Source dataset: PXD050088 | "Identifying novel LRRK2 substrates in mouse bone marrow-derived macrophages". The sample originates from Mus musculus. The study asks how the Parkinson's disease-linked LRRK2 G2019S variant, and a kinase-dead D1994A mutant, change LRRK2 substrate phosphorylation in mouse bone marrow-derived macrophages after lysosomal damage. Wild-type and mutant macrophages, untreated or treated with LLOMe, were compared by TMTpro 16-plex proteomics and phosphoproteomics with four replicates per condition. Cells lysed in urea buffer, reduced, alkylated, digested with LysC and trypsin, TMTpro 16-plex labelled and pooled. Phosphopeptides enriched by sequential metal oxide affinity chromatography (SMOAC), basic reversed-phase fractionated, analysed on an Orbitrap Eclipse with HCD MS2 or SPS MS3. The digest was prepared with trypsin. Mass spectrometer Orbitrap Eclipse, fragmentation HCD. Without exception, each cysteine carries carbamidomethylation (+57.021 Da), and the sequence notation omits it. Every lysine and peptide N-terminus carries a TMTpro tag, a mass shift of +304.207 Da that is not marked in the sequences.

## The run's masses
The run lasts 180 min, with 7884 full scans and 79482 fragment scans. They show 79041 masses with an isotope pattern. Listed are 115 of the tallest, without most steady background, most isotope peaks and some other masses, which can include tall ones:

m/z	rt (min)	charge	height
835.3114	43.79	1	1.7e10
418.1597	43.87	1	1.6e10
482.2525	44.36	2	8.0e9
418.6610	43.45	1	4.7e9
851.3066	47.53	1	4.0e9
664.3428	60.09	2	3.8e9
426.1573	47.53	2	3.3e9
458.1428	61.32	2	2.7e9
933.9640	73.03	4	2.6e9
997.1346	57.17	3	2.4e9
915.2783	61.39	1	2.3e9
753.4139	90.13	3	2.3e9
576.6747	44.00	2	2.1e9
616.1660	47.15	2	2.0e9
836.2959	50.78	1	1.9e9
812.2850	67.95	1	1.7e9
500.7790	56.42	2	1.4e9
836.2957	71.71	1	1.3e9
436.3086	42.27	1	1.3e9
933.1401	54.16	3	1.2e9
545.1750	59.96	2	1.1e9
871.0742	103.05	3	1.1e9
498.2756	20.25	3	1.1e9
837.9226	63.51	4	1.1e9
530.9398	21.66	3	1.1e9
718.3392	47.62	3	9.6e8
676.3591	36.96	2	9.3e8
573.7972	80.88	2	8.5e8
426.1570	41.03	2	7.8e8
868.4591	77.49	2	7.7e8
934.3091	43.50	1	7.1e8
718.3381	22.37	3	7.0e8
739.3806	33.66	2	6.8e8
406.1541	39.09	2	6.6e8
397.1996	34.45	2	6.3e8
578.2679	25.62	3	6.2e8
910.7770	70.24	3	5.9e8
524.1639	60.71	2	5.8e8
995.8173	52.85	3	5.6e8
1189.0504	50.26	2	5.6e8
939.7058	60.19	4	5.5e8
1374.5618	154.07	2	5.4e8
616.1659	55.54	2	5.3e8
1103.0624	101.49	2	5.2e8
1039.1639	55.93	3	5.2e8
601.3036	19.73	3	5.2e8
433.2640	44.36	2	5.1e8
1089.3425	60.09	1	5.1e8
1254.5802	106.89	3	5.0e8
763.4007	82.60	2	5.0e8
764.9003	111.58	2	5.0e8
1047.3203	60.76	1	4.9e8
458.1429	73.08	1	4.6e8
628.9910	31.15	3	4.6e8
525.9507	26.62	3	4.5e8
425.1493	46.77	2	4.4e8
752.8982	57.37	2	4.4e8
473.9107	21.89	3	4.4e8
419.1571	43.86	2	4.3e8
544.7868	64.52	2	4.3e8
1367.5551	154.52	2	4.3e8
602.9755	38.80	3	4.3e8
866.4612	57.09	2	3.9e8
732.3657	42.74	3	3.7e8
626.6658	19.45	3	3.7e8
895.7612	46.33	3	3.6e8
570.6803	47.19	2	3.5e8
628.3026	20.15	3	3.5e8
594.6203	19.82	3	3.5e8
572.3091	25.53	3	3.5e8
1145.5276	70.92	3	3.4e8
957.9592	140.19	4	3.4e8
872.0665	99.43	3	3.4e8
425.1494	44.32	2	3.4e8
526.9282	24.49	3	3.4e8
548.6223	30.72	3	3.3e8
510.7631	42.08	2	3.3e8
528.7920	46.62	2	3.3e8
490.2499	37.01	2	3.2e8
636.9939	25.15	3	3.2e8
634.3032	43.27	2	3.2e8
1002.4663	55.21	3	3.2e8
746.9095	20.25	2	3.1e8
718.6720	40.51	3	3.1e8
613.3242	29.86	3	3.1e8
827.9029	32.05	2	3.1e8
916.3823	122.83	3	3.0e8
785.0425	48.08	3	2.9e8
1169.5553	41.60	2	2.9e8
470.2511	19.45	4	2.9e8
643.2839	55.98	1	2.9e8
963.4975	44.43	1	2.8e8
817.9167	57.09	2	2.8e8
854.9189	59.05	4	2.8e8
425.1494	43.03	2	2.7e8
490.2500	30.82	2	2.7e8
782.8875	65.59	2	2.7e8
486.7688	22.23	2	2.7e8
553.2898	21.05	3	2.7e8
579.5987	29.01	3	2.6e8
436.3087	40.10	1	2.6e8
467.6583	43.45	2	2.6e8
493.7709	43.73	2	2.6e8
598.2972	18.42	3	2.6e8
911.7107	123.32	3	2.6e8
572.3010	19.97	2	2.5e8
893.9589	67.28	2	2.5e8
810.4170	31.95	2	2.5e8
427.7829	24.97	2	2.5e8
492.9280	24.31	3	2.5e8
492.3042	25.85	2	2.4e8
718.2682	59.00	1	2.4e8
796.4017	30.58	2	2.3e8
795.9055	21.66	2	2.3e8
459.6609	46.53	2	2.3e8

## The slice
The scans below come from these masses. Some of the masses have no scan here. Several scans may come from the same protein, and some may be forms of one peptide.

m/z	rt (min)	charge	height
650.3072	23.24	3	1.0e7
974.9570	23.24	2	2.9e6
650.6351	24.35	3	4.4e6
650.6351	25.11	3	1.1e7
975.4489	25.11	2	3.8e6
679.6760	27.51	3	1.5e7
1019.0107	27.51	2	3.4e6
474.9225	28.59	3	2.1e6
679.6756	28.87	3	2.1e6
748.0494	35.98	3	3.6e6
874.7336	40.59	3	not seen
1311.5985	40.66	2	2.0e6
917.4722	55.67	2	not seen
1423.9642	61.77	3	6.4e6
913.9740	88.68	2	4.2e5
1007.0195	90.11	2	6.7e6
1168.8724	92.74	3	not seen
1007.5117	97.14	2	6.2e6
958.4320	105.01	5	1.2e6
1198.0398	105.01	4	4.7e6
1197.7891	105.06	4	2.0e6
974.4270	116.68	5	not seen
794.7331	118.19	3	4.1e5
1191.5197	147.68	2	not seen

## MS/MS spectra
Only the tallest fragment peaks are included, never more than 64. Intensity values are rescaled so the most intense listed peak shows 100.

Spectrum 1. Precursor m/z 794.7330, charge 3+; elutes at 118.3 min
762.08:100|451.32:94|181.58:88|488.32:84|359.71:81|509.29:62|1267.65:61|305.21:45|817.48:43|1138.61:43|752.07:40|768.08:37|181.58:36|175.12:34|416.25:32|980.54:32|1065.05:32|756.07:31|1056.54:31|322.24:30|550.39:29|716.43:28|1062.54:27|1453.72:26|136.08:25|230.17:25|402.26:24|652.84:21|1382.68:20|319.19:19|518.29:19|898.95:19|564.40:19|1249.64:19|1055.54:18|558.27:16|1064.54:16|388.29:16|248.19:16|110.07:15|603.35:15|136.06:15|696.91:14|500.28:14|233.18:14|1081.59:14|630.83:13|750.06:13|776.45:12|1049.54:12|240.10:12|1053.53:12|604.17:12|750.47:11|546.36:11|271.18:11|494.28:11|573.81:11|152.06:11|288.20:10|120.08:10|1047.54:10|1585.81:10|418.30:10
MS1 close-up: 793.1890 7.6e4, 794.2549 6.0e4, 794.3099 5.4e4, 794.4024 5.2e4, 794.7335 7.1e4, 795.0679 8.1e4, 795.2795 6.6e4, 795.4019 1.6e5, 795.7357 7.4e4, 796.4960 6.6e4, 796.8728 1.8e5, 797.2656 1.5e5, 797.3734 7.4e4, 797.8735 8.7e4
Possible peptides: {"RTSS[Phospho]IADEGTYTLDSILR": "65%", "RTS[Phospho]SIADEGTYTLDSILR": "25%", "RT[Phospho]SSIADEGTYTLDSILR": "5%"}
Ions assigned under the best match: 136.08 = imm(Y), 175.12 = y1, 271.18 = y2-17, 288.20 = y2, 305.21 = intact tag, 359.71 = b4-98(2+), 416.25 = b5-98(2+), 488.32 = y4, 509.29 = b7-98(2+), 558.27 = b7(2+), 573.81 = b8-98(2+), 603.35 = y5, 652.84 = b10-98(2+), 716.43 = y6, 762.08 = precursor-98(3+), 817.48 = y7, 898.95 = b14-98(2+), 980.54 = y8, 1055.54 = b17-98(2+), 1081.59 = y9, 1138.61 = y10, 1249.64 = y11-18, 1267.65 = y11, 1382.68 = y12, 1453.72 = y13

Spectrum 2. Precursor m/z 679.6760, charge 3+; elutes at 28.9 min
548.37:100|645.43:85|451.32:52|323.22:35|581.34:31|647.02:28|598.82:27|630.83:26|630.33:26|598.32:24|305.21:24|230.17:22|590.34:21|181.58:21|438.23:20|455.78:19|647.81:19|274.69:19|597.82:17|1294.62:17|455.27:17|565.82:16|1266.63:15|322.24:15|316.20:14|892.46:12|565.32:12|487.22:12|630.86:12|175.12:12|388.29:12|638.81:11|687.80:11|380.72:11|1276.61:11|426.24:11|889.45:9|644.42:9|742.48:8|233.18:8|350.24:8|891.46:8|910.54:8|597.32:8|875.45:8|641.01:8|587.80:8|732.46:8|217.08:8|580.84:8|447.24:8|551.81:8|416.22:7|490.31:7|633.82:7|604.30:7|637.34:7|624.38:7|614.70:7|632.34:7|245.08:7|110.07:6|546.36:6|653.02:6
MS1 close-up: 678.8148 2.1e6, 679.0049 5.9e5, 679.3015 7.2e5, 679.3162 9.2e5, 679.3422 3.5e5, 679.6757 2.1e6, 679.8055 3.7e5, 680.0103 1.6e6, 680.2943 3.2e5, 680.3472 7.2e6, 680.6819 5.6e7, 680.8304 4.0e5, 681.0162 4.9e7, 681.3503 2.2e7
Possible peptides: {"RTS[Phospho]EDTSSGSPPK": "80%", "RT[Phospho]SEDTSSGSPPK": "20%"}
Ions assigned under the best match: 217.08 = internal-DT, 245.08 = internal-ED, 274.69 = y2(2+), 305.21 = intact tag, 316.20 = b3-98(2+), 323.22 = y3(2+), 380.72 = b4-98(2+), 438.23 = b5-98(2+), 451.32 = y1, 487.22 = b5(2+), 548.37 = y2, 604.30 = b9-98(2+), 645.43 = y3, 647.02 = precursor-98(3+), 647.81 = b10-98(2+), 687.80 = b10-18(2+), 732.46 = y4, 875.45 = b5-98, 1294.62 = b10-98

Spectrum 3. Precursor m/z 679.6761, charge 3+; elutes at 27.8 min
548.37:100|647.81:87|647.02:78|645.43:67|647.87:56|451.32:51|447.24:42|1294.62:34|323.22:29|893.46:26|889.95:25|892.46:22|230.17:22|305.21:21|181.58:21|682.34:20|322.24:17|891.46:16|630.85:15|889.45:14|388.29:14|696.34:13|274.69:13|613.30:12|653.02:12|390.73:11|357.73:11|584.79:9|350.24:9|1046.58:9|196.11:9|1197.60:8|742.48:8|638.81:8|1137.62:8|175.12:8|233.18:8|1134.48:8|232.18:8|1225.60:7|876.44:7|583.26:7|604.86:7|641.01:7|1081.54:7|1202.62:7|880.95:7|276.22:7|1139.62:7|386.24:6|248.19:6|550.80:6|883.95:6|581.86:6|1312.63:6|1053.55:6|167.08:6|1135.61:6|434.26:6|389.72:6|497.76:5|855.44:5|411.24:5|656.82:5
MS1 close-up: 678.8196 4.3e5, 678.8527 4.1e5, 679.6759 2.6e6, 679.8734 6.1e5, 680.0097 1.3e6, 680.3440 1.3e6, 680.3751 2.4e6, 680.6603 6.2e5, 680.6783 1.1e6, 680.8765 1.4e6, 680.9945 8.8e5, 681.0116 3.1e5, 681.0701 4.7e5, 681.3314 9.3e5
Possible peptides: {"RTSEDTSSGS[Phospho]PPK": "99%"}
Ions assigned: 274.69 = y2(2+), 305.21 = intact tag, 323.22 = y3(2+), 357.73 = y4-98(2+), 386.24 = y5-98(2+), 389.72 = b4(2+), 447.24 = b5(2+), 451.32 = y1, 497.76 = b6(2+), 548.37 = y2, 584.79 = b8(2+), 613.30 = b9(2+), 645.43 = y3, 647.02 = precursor-98(3+), 647.81 = b10-98(2+), 696.34 = b11-98(2+), 876.44 = b5-17, 893.46 = b5, 1046.58 = y8-98, 1053.55 = a7, 1081.54 = b7, 1197.60 = a9, 1225.60 = b9, 1294.62 = b10-98

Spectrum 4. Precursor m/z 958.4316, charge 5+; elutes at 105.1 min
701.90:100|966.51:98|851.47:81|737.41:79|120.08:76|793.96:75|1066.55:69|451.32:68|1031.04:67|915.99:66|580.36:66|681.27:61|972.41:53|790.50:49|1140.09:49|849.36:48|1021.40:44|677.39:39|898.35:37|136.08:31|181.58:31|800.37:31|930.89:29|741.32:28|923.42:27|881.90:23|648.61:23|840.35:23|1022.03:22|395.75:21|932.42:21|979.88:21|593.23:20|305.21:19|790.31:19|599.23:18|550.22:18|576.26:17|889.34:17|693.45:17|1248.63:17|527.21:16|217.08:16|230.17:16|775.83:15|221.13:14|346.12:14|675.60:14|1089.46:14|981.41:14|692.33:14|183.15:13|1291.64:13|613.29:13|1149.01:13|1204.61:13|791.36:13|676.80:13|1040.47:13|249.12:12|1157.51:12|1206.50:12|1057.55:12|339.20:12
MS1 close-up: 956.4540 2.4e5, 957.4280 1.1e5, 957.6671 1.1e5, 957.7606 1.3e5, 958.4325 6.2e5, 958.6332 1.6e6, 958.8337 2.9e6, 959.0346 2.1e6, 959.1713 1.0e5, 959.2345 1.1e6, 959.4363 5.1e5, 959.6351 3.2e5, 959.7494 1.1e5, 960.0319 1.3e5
Possible peptides: {"RTDST[Phospho]HS[Phospho]SNESEYTFSSEFAETEDIAPRTEEPIEK": "35%", "RTDS[Phospho]T[Phospho]HSSNESEYTFSSEFAETEDIAPRTEEPIEK": "30%", "RTDS[Phospho]THS[Phospho]SNESEYTFSSEFAETEDIAPRTEEPIEK": "25%"}
Ions assigned under the best match: 120.08 = imm(F), 136.08 = imm(Y), 217.08 = internal-TD, 221.13 = internal-TF-28, 249.12 = internal-TF, 305.21 = intact tag, 339.20 = b3(2+), 346.12 = internal-ESE, 395.75 = y4(2+), 451.32 = y1, 527.21 = b10(3+), 576.26 = b7-98(2+), 580.36 = y2, 599.23 = b12(3+), 613.29 = internal-PRTEE, 676.80 = b9-98(2+), 677.39 = b3, 693.45 = y3, 701.90 = y9(2+), 737.41 = y10(2+), 741.32 = b10-98(2+), 790.31 = b10(2+), 790.50 = y4, 793.96 = y11(2+), 849.36 = b12-98(2+), 851.47 = y12(2+), 889.34 = b12-18(2+), 898.35 = b12(2+), 915.99 = y13(2+), 930.89 = b13-98(2+), 966.51 = y14(2+), 979.88 = b13(2+), 981.41 = b14-98(2+), 1021.40 = b14-18(2+), 1022.03 = y15-18(2+), 1031.04 = y15(2+), 1057.55 = y16-18(2+), 1066.55 = y16(2+), 1140.09 = y17(2+), 1204.61 = y18(2+), 1206.50 = b18-98(2+), 1291.64 = y20(2+)

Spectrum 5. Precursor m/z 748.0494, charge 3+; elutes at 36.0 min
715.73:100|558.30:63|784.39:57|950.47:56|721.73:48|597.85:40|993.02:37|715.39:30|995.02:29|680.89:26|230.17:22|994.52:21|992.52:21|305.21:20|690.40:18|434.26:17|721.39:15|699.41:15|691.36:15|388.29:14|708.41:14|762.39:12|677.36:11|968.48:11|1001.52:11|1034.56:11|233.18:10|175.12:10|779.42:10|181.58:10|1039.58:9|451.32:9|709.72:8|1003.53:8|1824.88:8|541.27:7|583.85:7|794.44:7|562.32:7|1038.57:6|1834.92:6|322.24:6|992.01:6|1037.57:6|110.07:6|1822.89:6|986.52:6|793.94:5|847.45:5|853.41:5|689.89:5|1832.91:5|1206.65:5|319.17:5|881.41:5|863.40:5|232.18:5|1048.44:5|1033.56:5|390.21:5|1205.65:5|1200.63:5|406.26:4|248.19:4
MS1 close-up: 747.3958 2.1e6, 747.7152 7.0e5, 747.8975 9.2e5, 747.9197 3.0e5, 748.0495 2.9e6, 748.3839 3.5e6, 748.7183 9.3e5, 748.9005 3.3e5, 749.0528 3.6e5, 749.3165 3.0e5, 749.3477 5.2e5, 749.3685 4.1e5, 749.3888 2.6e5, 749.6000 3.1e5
Possible peptides: {"EQEAKPS[Phospho]PEPAAGSR": "99%"}
Ions assigned: 175.12 = y1, 305.21 = intact tag, 319.17 = y3, 390.21 = y4, 406.26 = a1, 434.26 = b1, 541.27 = y6-17, 558.30 = y6, 562.32 = b2, 597.85 = b5(2+), 680.89 = b7-98(2+), 691.36 = b3, 715.39 = precursor-98(3+), 762.39 = b4, 784.39 = y8, 793.94 = b9-98(2+), 794.44 = b9-98(2+) isotope, 853.41 = y9-98, 950.47 = y10-98, 1048.44 = y10, 1834.92 = b11-18

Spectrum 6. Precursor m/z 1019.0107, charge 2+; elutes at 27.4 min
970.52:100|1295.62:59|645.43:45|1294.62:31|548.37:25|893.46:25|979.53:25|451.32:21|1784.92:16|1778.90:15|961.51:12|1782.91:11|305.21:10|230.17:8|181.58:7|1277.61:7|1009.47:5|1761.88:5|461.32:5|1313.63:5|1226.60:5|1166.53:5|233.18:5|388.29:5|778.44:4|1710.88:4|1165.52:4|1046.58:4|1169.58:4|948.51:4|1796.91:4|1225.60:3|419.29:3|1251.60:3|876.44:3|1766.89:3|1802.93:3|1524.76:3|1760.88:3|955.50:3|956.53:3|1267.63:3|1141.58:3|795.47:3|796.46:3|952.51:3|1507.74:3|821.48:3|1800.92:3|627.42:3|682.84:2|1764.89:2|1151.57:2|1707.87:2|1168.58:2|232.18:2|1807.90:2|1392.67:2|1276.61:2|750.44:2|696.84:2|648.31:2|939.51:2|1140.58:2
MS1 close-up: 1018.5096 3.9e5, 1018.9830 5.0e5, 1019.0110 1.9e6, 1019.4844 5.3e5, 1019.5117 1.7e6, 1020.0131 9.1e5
The same neutral mass as scan 3, in a different charge state and at about the same time. Shared peaks include that scan's b5, b9, y1, y2 and y3.
Possible peptides: {"RTSEDTSSGS[Phospho]PPK": "99%"}
Ions assigned: 305.21 = intact tag, 451.32 = y1, 461.32 = b1, 548.37 = y2, 627.42 = y3-18, 645.43 = y3, 750.44 = a4, 778.44 = b4, 876.44 = b5-17, 893.46 = b5, 1046.58 = y8-98, 1140.58 = a8, 1168.58 = b8, 1225.60 = b9, 1226.60 = b9 isotope, 1294.62 = b10-98

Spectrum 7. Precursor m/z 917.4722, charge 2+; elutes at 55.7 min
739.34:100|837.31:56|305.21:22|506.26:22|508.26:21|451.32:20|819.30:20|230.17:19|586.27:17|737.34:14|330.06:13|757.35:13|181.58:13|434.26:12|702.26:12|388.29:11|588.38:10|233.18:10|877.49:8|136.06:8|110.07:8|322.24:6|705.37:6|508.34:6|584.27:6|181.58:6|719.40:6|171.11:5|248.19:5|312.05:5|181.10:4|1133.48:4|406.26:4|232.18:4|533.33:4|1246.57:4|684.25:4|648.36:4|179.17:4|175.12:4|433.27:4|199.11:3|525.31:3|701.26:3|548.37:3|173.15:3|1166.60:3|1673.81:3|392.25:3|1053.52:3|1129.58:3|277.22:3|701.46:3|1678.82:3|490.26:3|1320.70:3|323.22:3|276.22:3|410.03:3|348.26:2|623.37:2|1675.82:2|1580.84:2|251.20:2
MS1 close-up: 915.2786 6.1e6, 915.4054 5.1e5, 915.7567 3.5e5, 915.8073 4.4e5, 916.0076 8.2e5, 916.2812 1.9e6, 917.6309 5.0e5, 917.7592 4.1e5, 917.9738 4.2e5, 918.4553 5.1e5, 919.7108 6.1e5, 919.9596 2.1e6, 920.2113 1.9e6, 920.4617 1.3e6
Possible peptides: {"EVGDY[Phospho]GQLHK": "90%"}
Ions assigned: 110.07 = imm(H), 305.21 = intact tag, 406.26 = a1, 434.26 = b1, 451.32 = y1, 533.33 = b2, 588.38 = y2, 701.46 = y3, 705.37 = b4, 1129.58 = y6, 1133.48 = b7, 1246.57 = b8

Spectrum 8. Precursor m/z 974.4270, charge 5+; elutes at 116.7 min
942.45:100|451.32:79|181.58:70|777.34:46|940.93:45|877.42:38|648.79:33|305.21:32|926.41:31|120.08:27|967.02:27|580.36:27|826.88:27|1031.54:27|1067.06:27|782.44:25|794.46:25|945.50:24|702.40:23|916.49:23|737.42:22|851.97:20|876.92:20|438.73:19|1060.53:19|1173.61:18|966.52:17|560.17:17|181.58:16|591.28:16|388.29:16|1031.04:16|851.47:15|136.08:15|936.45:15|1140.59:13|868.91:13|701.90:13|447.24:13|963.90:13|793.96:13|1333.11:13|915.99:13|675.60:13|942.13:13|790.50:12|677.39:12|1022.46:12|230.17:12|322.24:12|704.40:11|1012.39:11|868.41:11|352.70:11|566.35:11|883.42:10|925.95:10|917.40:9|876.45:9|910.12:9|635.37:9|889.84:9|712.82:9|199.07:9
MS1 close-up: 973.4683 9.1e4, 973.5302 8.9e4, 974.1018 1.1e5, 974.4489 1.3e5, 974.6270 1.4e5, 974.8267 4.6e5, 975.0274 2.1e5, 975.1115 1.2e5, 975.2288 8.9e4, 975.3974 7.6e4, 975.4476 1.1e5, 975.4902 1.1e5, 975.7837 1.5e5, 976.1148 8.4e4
Possible peptides: {"RTDST[Phospho]HS[Phospho]S[Phospho]NESEYTFSSEFAETEDIAPRTEEPIEK": "5%", "RTDS[Phospho]T[Phospho]HS[Phospho]SNESEYTFSSEFAETEDIAPRTEEPIEK": "5%", "RTDS[Phospho]THS[Phospho]S[Phospho]NESEYTFSSEFAETEDIAPRTEEPIEK": "5%", "RTDS[Phospho]T[Phospho]HSS[Phospho]NESEYTFSSEFAETEDIAPRTEEPIEK": "5%"}
Ions assigned under the best match: 120.08 = imm(F), 136.08 = imm(Y), 305.21 = intact tag, 451.32 = y1, 580.36 = y2, 677.39 = b3, 701.90 = y9(2+), 737.42 = y10(2+), 790.50 = y4, 793.96 = y11(2+), 794.46 = y11(2+) isotope, 851.47 = y12(2+), 851.97 = y12(2+) isotope, 915.99 = y13(2+), 916.49 = y13(2+) isotope, 966.52 = y14(2+), 967.02 = y14(2+) isotope, 1031.04 = y15(2+), 1031.54 = y15(2+) isotope

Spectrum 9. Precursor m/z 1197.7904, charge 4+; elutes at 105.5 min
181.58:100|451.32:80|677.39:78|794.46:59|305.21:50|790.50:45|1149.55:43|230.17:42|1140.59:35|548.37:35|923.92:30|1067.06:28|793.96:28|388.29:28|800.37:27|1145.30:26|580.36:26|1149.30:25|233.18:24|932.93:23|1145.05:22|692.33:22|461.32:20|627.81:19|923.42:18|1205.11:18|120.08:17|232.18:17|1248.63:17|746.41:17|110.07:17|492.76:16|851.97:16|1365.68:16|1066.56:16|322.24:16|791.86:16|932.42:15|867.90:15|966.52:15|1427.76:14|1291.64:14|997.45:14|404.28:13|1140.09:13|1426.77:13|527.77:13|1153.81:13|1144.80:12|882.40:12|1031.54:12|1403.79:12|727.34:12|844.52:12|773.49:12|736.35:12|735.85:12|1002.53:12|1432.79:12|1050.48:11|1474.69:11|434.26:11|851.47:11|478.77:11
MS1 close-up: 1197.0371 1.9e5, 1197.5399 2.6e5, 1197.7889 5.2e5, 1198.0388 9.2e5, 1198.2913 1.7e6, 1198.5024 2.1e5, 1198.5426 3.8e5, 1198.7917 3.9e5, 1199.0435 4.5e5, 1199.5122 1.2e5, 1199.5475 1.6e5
Possible peptides: unknown

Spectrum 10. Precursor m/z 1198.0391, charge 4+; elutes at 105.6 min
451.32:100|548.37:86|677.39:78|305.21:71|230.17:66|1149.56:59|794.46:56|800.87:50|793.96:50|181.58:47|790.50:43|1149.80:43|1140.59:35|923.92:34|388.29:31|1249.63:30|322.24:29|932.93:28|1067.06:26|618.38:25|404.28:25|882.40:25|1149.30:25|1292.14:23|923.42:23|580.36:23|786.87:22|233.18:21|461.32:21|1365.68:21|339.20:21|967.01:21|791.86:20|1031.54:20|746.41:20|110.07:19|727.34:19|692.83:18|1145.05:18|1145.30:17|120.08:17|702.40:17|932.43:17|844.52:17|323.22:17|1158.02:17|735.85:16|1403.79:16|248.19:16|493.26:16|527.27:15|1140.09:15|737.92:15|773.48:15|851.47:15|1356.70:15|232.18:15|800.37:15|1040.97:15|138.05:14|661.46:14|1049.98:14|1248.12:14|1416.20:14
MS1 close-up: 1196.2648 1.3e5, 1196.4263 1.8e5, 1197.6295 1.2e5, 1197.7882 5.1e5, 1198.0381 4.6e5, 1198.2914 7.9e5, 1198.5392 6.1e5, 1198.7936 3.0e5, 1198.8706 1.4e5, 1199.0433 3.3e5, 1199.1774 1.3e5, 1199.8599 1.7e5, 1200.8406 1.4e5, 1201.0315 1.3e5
Possible peptides: none found

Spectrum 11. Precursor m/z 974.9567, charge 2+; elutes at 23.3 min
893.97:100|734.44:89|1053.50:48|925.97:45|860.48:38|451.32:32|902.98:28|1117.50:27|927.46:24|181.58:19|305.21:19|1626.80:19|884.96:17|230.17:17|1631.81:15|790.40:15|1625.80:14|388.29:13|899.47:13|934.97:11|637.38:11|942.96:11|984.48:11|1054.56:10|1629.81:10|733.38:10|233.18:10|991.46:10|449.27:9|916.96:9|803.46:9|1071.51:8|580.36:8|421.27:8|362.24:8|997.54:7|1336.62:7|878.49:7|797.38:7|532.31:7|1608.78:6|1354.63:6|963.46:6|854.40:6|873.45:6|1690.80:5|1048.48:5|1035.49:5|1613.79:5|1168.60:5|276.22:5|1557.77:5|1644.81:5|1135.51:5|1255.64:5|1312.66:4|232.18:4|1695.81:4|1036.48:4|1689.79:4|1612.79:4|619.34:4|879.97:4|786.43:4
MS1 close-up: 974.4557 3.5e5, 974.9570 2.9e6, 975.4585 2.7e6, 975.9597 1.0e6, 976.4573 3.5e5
Possible peptides: {"GSM[Oxidation]SNGHGS[Phospho]PGEK": "99%"}
Ions assigned: 305.21 = intact tag, 362.24 = b1, 421.27 = a2, 449.27 = b2, 451.32 = y1, 532.31 = b3-64, 580.36 = y2, 619.34 = b4-64, 637.38 = y3, 733.38 = b5-64, 734.44 = y4, 790.40 = b6-64, 797.38 = b5, 803.46 = y5-98, 854.40 = b6, 860.48 = y6-98, 925.97 = precursor-98(2+), 927.46 = b7-64, 942.96 = precursor-64(2+), 963.46 = a7, 984.48 = b8-64, 991.46 = b7, 997.54 = y7-98, 1048.48 = b8, 1054.56 = y8-98, 1117.50 = b9-98, 1135.51 = y8-17, 1168.60 = y9-98, 1255.64 = y10-98

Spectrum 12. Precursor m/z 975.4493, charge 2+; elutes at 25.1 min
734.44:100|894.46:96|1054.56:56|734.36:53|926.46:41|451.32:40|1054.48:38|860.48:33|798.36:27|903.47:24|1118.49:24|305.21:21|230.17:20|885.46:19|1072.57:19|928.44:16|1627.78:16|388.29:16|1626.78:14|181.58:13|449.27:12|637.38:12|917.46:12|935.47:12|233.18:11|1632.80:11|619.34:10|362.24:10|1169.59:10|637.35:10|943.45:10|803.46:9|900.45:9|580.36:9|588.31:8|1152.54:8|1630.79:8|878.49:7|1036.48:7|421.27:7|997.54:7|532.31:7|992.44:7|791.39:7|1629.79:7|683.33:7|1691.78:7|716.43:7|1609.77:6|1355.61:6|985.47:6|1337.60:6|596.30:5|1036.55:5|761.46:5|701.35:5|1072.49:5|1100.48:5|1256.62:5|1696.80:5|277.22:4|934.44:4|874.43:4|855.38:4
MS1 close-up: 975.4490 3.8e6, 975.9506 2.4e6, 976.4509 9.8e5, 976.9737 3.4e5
Relative to scan 11, the neutral mass is about 0.99 Da heavier. The peaks in common include scan 11's b1, b2, y1, y2, y3 and y4.
Possible peptides: {"GSM[Oxidation]S[Phospho]N[Deamidated]GHGSPGEK": "85%"}
Ions assigned: 305.21 = intact tag, 362.24 = b1, 421.27 = a2, 449.27 = b2, 451.32 = y1, 532.31 = b3-64, 580.36 = y2, 596.30 = b3, 637.38 = y3, 716.43 = y4-18, 734.44 = y4, 803.46 = y5-18, 860.48 = y6-18, 878.49 = y6, 926.46 = precursor-98(2+), 943.45 = precursor-64(2+), 997.54 = y7-18, 1054.56 = y8-18, 1072.57 = y8, 1118.49 = b9-98, 1169.59 = y9-18, 1256.62 = y10-98

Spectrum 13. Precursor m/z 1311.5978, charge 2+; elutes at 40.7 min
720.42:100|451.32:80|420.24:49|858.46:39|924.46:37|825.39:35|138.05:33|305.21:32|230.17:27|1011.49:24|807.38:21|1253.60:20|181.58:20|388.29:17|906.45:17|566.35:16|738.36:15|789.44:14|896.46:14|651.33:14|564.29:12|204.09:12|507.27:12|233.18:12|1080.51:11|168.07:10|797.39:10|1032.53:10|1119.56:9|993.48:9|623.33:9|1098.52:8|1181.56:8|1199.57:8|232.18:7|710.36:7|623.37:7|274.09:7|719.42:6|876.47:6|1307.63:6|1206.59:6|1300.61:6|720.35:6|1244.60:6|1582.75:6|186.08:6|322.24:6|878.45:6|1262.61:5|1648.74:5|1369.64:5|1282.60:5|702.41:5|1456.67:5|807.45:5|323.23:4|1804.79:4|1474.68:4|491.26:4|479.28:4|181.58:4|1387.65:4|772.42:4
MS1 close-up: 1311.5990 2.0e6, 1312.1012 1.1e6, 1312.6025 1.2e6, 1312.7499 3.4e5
Possible peptides: {"DSGSSSVSSTTSSSSSS[Phospho]PGDK": "65%", "DSGSSSVSSTTSSSSS[Phospho]SPGDK": "30%"}
Ions assigned under the best match: 305.21 = intact tag, 420.24 = b1, 451.32 = y1, 479.28 = a2, 507.27 = b2, 564.29 = b3, 566.35 = y2, 623.33 = a4, 623.37 = y3, 651.33 = b4, 702.41 = y4-18, 710.36 = a5, 720.35 = b5-18, 720.42 = y4, 738.36 = b5, 789.44 = y5-98, 797.39 = a6, 807.38 = b6-18, 825.39 = b6, 876.47 = y6-98, 896.46 = a7, 906.45 = b7-18, 924.46 = b7, 993.48 = b8-18, 1011.49 = b8, 1080.51 = b9-18, 1098.52 = b9, 1181.56 = b10-18, 1199.57 = b10, 1262.61 = precursor-98(2+), 1282.60 = b11-18, 1300.61 = b11, 1369.64 = b12-18, 1387.65 = b12, 1456.67 = b13-18, 1474.68 = b13, 1648.74 = b15, 1804.79 = b17-98

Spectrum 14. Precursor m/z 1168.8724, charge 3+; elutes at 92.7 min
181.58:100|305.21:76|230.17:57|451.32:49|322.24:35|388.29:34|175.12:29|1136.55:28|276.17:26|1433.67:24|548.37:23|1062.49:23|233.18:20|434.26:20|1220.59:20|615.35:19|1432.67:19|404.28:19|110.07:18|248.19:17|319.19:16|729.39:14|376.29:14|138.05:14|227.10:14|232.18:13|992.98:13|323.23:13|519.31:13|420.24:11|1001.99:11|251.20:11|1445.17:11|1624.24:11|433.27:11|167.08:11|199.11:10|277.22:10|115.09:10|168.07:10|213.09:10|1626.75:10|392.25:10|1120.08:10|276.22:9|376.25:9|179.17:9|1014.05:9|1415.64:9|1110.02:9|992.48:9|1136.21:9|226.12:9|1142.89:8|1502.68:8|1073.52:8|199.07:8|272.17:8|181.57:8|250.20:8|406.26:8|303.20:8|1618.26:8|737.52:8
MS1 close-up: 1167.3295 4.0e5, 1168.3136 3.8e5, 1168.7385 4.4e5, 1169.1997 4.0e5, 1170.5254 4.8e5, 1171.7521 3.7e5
Possible peptides: {"VDNSSLTGESEPQTRS[Phospho]PDFTNENPLETR": "40%", "VDNS[Phospho]SLTGESEPQTRSPDFTNENPLETR": "15%", "VDNSS[Phospho]LTGESEPQTRSPDFTNENPLETR": "15%", "VDNSSLTGESEPQT[Phospho]RSPDFTNENPLETR": "5%"}
Ions assigned under the best match: 175.12 = y1, 276.17 = y2, 305.21 = intact tag, 376.29 = a1, 404.28 = b1, 519.31 = b2, 615.35 = y5, 729.39 = y6, 992.48 = y17-98(2+), 992.98 = y17-98(2+) isotope, 1073.52 = y9, 1136.21 = precursor-98(3+), 1136.55 = precursor-98(3+) isotope, 1220.59 = y10, 1415.64 = y12-17, 1432.67 = y12, 1433.67 = y12 isotope, 1445.17 = b24-98(2+)

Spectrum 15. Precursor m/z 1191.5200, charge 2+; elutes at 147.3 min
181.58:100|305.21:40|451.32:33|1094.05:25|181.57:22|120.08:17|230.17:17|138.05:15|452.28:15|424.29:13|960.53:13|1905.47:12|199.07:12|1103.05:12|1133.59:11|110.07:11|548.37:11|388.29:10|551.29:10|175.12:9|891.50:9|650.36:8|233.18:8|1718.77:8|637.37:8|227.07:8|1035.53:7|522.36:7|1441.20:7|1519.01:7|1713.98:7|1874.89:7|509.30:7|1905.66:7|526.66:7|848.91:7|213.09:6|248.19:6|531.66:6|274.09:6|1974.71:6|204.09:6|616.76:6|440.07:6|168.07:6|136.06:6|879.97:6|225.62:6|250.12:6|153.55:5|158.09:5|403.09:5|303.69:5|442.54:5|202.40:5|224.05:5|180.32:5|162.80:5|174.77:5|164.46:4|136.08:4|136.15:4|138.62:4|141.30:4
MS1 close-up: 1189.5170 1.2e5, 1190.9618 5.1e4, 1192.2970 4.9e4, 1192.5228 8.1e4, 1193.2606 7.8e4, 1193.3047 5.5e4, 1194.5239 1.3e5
Possible peptides: {"FGGAFS[Phospho]EEDS[Phospho]QLVVNYR": "99%"}
Ions assigned: 120.08 = imm(F), 136.08 = imm(Y), 158.09 = y1-17, 175.12 = y1, 305.21 = intact tag, 424.29 = a1, 452.28 = b1, 509.30 = b2, 551.29 = y4, 637.37 = b4, 650.36 = y5, 891.50 = y7, 960.53 = y8-98

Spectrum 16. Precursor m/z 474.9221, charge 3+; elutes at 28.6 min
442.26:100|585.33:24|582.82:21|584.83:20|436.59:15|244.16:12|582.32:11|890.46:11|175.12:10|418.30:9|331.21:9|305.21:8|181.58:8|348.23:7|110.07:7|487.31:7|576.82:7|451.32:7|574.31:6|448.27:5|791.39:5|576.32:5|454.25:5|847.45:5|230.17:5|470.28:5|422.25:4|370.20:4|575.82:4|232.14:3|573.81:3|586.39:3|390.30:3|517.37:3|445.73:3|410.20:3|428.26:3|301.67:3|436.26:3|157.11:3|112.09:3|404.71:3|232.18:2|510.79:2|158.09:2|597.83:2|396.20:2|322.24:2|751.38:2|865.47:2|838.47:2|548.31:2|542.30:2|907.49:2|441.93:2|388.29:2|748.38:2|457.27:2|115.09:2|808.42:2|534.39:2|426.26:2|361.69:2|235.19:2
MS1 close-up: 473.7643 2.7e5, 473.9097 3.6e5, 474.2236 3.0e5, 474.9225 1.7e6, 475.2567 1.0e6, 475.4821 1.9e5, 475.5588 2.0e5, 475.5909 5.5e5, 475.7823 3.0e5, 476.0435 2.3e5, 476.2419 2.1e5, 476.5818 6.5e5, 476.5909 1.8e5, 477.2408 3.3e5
Possible peptides: {"LVS[Phospho]HDRVGR": "99%"}
Ions assigned: 110.07 = imm(H), 112.09 = imm(R-17), 157.11 = y1-18, 158.09 = y1-17, 175.12 = y1, 232.14 = y2, 244.16 = y4(2+), 301.67 = y5(2+), 305.21 = intact tag, 331.21 = y3, 361.69 = y6-17(2+), 370.20 = y6(2+), 390.30 = a1, 404.71 = y7-98(2+), 418.30 = b1, 442.26 = precursor-98(3+), 454.25 = y8-98(2+), 470.28 = y4-17, 487.31 = y4, 517.37 = b2, 586.39 = b3-98, 808.42 = y7-98, 838.47 = b5-98, 907.49 = y8-98

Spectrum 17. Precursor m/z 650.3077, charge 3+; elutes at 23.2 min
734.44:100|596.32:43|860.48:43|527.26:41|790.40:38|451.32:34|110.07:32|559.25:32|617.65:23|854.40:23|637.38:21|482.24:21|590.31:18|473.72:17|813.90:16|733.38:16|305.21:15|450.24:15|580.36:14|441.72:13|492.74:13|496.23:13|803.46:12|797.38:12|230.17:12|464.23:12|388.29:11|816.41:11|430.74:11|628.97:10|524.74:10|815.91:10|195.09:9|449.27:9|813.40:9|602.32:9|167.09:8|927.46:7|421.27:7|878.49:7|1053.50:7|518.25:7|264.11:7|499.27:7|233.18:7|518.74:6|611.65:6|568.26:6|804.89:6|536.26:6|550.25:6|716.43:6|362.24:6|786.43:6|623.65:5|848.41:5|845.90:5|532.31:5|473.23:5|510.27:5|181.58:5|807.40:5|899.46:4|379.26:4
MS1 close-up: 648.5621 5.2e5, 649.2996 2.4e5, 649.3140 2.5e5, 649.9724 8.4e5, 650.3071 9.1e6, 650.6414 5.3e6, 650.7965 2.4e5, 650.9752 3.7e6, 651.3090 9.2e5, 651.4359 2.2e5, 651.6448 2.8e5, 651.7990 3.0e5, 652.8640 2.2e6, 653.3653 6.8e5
Same neutral mass as scan 11, in a different charge state and at about the same time. Recurring here: that scan's b1, b2, b5, b6, y1, y2, y3 and y4.
Possible peptides: {"GSM[Oxidation]SNGHGS[Phospho]PGEK": "99%"}
Ions assigned: 110.07 = imm(H), 167.09 = internal-GH-28, 195.09 = internal-GH, 305.21 = intact tag, 362.24 = b1, 421.27 = a2, 430.74 = y6-98(2+), 449.27 = b2, 451.32 = y1, 496.23 = b7(2+), 499.27 = y7-98(2+), 524.74 = b8(2+), 532.31 = b3-64, 559.25 = b9-98(2+), 568.26 = y8-17(2+), 580.36 = y2, 617.65 = precursor-98(3+), 628.97 = precursor-64(3+), 637.38 = y3, 716.43 = y4-18, 733.38 = b5-64, 734.44 = y4, 790.40 = b6-64, 797.38 = b5, 803.46 = y5-98, 854.40 = b6, 860.48 = y6-98, 927.46 = b7-64

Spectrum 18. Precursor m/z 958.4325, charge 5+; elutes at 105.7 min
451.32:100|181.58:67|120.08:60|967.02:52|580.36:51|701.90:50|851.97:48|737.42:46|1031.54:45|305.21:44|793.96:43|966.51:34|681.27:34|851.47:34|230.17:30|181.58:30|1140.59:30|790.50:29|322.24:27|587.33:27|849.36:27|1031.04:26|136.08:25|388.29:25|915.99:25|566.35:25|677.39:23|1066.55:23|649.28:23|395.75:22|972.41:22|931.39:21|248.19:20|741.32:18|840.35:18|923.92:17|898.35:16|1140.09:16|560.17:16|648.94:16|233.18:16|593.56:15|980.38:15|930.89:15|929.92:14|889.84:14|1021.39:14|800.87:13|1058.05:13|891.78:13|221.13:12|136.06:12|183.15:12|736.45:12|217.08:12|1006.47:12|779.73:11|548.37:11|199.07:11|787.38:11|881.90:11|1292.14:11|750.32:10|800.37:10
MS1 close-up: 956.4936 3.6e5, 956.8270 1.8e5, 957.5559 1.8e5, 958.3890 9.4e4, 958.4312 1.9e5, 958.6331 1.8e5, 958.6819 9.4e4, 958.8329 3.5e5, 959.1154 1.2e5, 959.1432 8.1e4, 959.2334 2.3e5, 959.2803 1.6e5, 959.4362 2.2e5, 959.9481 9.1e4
Possible peptides: {"RTDS[Phospho]THS[Phospho]SNESEYTFSSEFAETEDIAPRTEEPIEK": "15%", "RTDS[Phospho]T[Phospho]HSSNESEYTFSSEFAETEDIAPRTEEPIEK": "15%", "RTDST[Phospho]HS[Phospho]SNESEYTFSSEFAETEDIAPRTEEPIEK": "15%", "RTDS[Phospho]THSS[Phospho]NESEYTFSSEFAETEDIAPRTEEPIEK": "10%"}
Ions assigned under the best match: 120.08 = imm(F), 136.08 = imm(Y), 199.07 = internal-TD-18, 217.08 = internal-TD, 305.21 = intact tag, 395.75 = y4(2+), 451.32 = y1, 580.36 = y2, 677.39 = b3, 701.90 = y9(2+), 737.42 = y10(2+), 741.32 = b10-98(2+), 790.50 = y4, 793.96 = y11(2+), 849.36 = b12-98(2+), 851.47 = y12(2+), 851.97 = y12(2+) isotope, 898.35 = b12(2+), 915.99 = y13(2+), 930.89 = b13-98(2+), 931.39 = b13-98(2+) isotope, 966.51 = y14(2+), 967.02 = y14(2+) isotope, 1021.39 = b14-18(2+), 1031.04 = y15(2+), 1031.54 = y15(2+) isotope, 1058.05 = y16-17(2+), 1066.55 = y16(2+), 1140.09 = y17(2+), 1140.59 = y17(2+) isotope

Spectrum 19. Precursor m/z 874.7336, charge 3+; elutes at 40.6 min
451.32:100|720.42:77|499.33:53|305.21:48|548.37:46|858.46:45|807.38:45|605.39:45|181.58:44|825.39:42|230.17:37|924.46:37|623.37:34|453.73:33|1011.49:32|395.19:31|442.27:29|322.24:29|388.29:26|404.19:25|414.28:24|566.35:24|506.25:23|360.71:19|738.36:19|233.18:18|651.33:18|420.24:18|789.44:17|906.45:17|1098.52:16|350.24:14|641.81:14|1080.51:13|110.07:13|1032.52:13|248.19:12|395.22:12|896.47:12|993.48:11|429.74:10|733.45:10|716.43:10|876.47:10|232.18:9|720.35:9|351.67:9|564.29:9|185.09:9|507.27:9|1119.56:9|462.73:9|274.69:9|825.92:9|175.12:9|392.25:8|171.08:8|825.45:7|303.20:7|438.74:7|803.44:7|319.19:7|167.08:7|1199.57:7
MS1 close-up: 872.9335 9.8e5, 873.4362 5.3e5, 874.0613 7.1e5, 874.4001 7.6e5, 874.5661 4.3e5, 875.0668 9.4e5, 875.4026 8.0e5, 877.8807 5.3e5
Possible peptides: {"DSGSSSVSSTTSSSSSS[Phospho]PGDK": "98%"}
Ions assigned: 305.21 = intact tag, 360.71 = y4(2+), 392.25 = a1, 395.22 = y5-98(2+), 420.24 = b1, 438.74 = y6-98(2+), 451.32 = y1, 507.27 = b2, 564.29 = b3, 566.35 = y2, 623.37 = y3, 651.33 = b4, 720.35 = b5-18, 720.42 = y4, 738.36 = b5, 789.44 = y5-98, 807.38 = b6-18, 825.39 = b6, 876.47 = y6-98, 896.47 = a7, 906.45 = b7-18, 924.46 = b7, 993.48 = b8-18, 1011.49 = b8, 1080.51 = b9-18, 1098.52 = b9, 1199.57 = b10

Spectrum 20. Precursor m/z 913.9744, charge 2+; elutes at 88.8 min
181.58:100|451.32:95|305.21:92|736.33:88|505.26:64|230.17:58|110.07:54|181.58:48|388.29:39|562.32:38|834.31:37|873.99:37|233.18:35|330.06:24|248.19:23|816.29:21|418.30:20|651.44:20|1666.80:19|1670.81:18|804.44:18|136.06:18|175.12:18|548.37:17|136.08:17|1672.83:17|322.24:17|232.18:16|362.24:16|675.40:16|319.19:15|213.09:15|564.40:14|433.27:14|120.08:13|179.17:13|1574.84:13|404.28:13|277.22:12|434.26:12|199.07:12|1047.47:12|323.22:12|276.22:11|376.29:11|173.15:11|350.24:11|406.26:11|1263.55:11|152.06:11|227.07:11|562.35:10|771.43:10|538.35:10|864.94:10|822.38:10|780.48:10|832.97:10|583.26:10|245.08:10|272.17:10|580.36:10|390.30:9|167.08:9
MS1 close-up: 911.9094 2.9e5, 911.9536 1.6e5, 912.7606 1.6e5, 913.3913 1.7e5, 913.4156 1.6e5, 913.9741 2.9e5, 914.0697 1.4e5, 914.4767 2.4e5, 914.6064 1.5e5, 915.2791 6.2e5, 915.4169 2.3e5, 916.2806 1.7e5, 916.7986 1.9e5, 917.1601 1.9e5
Possible peptides: {"GAELEY[Phospho]ESLK": "99%"}
Ions assigned: 136.08 = imm(Y), 305.21 = intact tag, 362.24 = b1, 433.27 = b2, 451.32 = y1, 562.32 = b3, 564.40 = y2, 651.44 = y3, 675.40 = b4, 780.48 = y4, 804.44 = b5, 1047.47 = b6, 1263.55 = b8

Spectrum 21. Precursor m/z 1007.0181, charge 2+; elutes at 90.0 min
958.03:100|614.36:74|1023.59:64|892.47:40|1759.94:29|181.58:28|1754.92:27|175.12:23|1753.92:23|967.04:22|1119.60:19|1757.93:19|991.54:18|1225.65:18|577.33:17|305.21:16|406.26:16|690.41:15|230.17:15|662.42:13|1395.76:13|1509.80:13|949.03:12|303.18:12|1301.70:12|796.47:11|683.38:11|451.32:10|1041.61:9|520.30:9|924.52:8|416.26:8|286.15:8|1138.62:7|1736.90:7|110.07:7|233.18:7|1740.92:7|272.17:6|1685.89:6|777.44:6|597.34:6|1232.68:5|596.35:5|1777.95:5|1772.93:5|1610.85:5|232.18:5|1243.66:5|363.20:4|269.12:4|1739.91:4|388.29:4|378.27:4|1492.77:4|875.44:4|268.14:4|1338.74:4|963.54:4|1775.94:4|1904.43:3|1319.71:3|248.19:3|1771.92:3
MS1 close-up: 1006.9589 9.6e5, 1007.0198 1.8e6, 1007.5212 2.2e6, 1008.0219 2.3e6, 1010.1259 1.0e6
Possible peptides: {"TNGISDVQIS[Phospho]PTLQR": "99%"}
Ions assigned: 175.12 = y1, 286.15 = y2-17, 303.18 = y2, 305.21 = intact tag, 378.27 = a1, 406.26 = b1, 416.26 = y3, 520.30 = b2, 577.33 = b3, 596.35 = y5-18, 597.34 = y5-17, 614.36 = y5, 662.42 = a4, 683.38 = y6-98, 690.41 = b4, 777.44 = b5, 796.47 = y7-98, 875.44 = b6-17, 892.47 = b6, 924.52 = y8-98, 958.03 = precursor-98(2+), 963.54 = a7, 991.54 = b7, 1023.59 = y9-98, 1119.60 = b8, 1138.62 = y10-98, 1225.65 = y11-98, 1232.68 = b9, 1301.70 = b10-98, 1338.74 = y12-98, 1395.76 = y13-98, 1509.80 = y14-98

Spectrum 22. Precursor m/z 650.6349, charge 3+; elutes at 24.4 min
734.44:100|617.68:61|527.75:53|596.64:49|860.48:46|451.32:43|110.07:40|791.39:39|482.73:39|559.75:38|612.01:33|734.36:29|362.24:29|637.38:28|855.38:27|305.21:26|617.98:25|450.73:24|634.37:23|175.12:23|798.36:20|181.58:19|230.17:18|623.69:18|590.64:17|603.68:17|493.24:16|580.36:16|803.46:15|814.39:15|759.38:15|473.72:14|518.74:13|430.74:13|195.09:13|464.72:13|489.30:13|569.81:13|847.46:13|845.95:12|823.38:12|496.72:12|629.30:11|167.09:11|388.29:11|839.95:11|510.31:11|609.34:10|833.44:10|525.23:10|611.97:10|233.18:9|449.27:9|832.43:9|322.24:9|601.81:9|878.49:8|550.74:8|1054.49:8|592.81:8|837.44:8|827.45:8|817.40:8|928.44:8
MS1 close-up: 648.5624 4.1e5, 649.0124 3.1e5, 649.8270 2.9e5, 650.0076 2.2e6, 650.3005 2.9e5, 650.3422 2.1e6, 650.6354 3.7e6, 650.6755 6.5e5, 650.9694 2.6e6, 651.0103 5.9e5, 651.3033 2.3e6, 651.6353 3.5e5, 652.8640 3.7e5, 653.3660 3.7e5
Same neutral mass as scan 12, at another charge. Shared peaks include scan 12's b1, b2, y1, y2, y3, y4 and y6.
Possible peptides: {"GSM[Oxidation]S[Phospho]N[Deamidated]GHGSPGEK": "50%"}
Ions assigned: 110.07 = imm(H), 305.21 = intact tag, 362.24 = b1, 430.74 = y6-18(2+), 449.27 = b2, 451.32 = y1, 559.75 = b9-98(2+), 580.36 = y2, 617.98 = precursor-98(3+), 629.30 = precursor-64(3+), 637.38 = y3, 734.44 = y4, 803.46 = y5-18, 860.48 = y6-18, 878.49 = y6

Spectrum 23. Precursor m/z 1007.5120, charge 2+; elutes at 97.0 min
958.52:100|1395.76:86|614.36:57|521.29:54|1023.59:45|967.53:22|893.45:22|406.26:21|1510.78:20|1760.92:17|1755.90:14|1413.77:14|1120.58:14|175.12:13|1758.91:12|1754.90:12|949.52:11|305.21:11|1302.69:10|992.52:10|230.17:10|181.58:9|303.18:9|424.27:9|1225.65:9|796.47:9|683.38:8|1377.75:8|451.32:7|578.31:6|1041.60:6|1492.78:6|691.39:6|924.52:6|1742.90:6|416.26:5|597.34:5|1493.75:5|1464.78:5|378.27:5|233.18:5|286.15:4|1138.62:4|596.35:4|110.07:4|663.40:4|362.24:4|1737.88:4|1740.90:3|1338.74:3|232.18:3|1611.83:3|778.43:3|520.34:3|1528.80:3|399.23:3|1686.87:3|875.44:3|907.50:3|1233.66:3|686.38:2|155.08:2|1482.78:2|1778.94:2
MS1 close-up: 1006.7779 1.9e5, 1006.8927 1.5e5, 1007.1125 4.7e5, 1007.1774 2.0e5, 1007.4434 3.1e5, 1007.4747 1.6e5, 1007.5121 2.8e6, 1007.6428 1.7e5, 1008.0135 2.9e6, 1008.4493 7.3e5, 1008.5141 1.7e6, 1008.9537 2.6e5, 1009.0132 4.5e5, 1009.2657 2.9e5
Relative to scan 21, the neutral mass is about 0.99 Da heavier. Recurring here: scan 21's b1, y1, y2, y3 and y5. Moved by the same mass: scan 21's b2 to 521.29, b3 to 578.31, b4 to 691.39.
Possible peptides: {"TN[Deamidated]GIS[Phospho]DVQISPTLQR": "90%"}
Ions assigned: 175.12 = y1, 286.15 = y2-17, 303.18 = y2, 305.21 = intact tag, 378.27 = a1, 399.23 = y3-17, 406.26 = b1, 416.26 = y3, 521.29 = b2, 578.31 = b3, 596.35 = y5-18, 597.34 = y5-17, 614.36 = y5, 663.40 = a4, 683.38 = y6-18, 691.39 = b4, 796.47 = y7-18, 875.44 = b6-98, 924.52 = y8-18, 958.52 = precursor-98(2+), 1023.59 = y9-18, 1041.60 = y9, 1138.62 = y10-18, 1225.65 = y11-98, 1302.69 = b10-98, 1338.74 = y12-98, 1395.76 = y13-98, 1510.78 = y14-98

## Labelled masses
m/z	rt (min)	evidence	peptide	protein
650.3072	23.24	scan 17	GSM[Oxidation]SNGHGS[Phospho]PGEK	Nab2
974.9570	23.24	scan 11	GSM[Oxidation]SNGHGS[Phospho]PGEK	Nab2
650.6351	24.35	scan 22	GSM[Oxidation]S[Phospho]N[Deamidated]GHGSPGEK (uncertain)	Nab2, if the peptide is right
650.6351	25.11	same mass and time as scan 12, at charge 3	GSM[Oxidation]S[Phospho]N[Deamidated]GHGSPGEK	Nab2
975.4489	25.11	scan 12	GSM[Oxidation]S[Phospho]N[Deamidated]GHGSPGEK	Nab2
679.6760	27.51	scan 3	RTSEDTSSGS[Phospho]PPK	Api5
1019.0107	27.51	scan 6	RTSEDTSSGS[Phospho]PPK	Api5
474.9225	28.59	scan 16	LVS[Phospho]HDRVGR	Nab2
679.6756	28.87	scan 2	RTS[Phospho]EDTSSGSPPK (site uncertain)	Api5
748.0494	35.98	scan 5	EQEAKPS[Phospho]PEPAAGSR	Znf703
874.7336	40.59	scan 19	DSGSSSVSSTTSSSSSS[Phospho]PGDK	Znf703
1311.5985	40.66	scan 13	DSGSSSVSSTTSSSSSS[Phospho]PGDK (site uncertain)	Znf703
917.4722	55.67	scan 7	EVGDY[Phospho]GQLHK	Jak2
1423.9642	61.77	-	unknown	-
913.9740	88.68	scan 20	GAELEY[Phospho]ESLK	Myo5a
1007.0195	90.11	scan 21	TNGISDVQIS[Phospho]PTLQR	Jak2
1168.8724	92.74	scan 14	VDNSSLTGESEPQTRS[Phospho]PDFTNENPLETR (only a guess)	Atp1a1, if the peptide is right
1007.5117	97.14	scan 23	TN[Deamidated]GIS[Phospho]DVQISPTLQR	Jak2
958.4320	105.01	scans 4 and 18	RTDST[Phospho]HS[Phospho]SNESEYTFSSEFAETEDIAPRTEEPIEK (site uncertain)	Myo5a
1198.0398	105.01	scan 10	unknown	-
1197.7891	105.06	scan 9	unknown	-
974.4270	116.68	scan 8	RTDST[Phospho]HS[Phospho]S[Phospho]NESEYTFSSEFAETEDIAPRTEEPIEK (only a guess)	Myo5a, if the peptide is right
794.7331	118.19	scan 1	RTSS[Phospho]IADEGTYTLDSILR (site uncertain)	Myo5a
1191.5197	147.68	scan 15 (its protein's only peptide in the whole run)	FGGAFS[Phospho]EEDS[Phospho]QLVVNYR	Mertk (rests on one peptide)

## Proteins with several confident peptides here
- Scans 1, 4 and 20: 3 peptides of Unconventional myosin-Va (Myo5a, Q99104). These scans cover residues 1112-1146, 1198-1207 and 1647-1664 of its 1853 residues. Scans 8 and 18 may belong here too.
- Scans 5, 13 and 19: 2 peptides of Zinc finger protein 703 (Znf703, P0CL69). These scans cover residues 175-195 and 251-265 of its 594 residues.
- Scans 7, 21 and 23: 2 peptides of Tyrosine-protein kinase JAK2 (Jak2, Q62120). These scans cover residues 514-528 and 566-575 of its 1132 residues.
- Scans 11, 12, 16 and 17: 2 peptides of NGFI-A-binding protein 2 (Nab2, Q61127). These scans cover residues 139-151 and 469-477 of its 525 residues. Scan 22 may belong here too.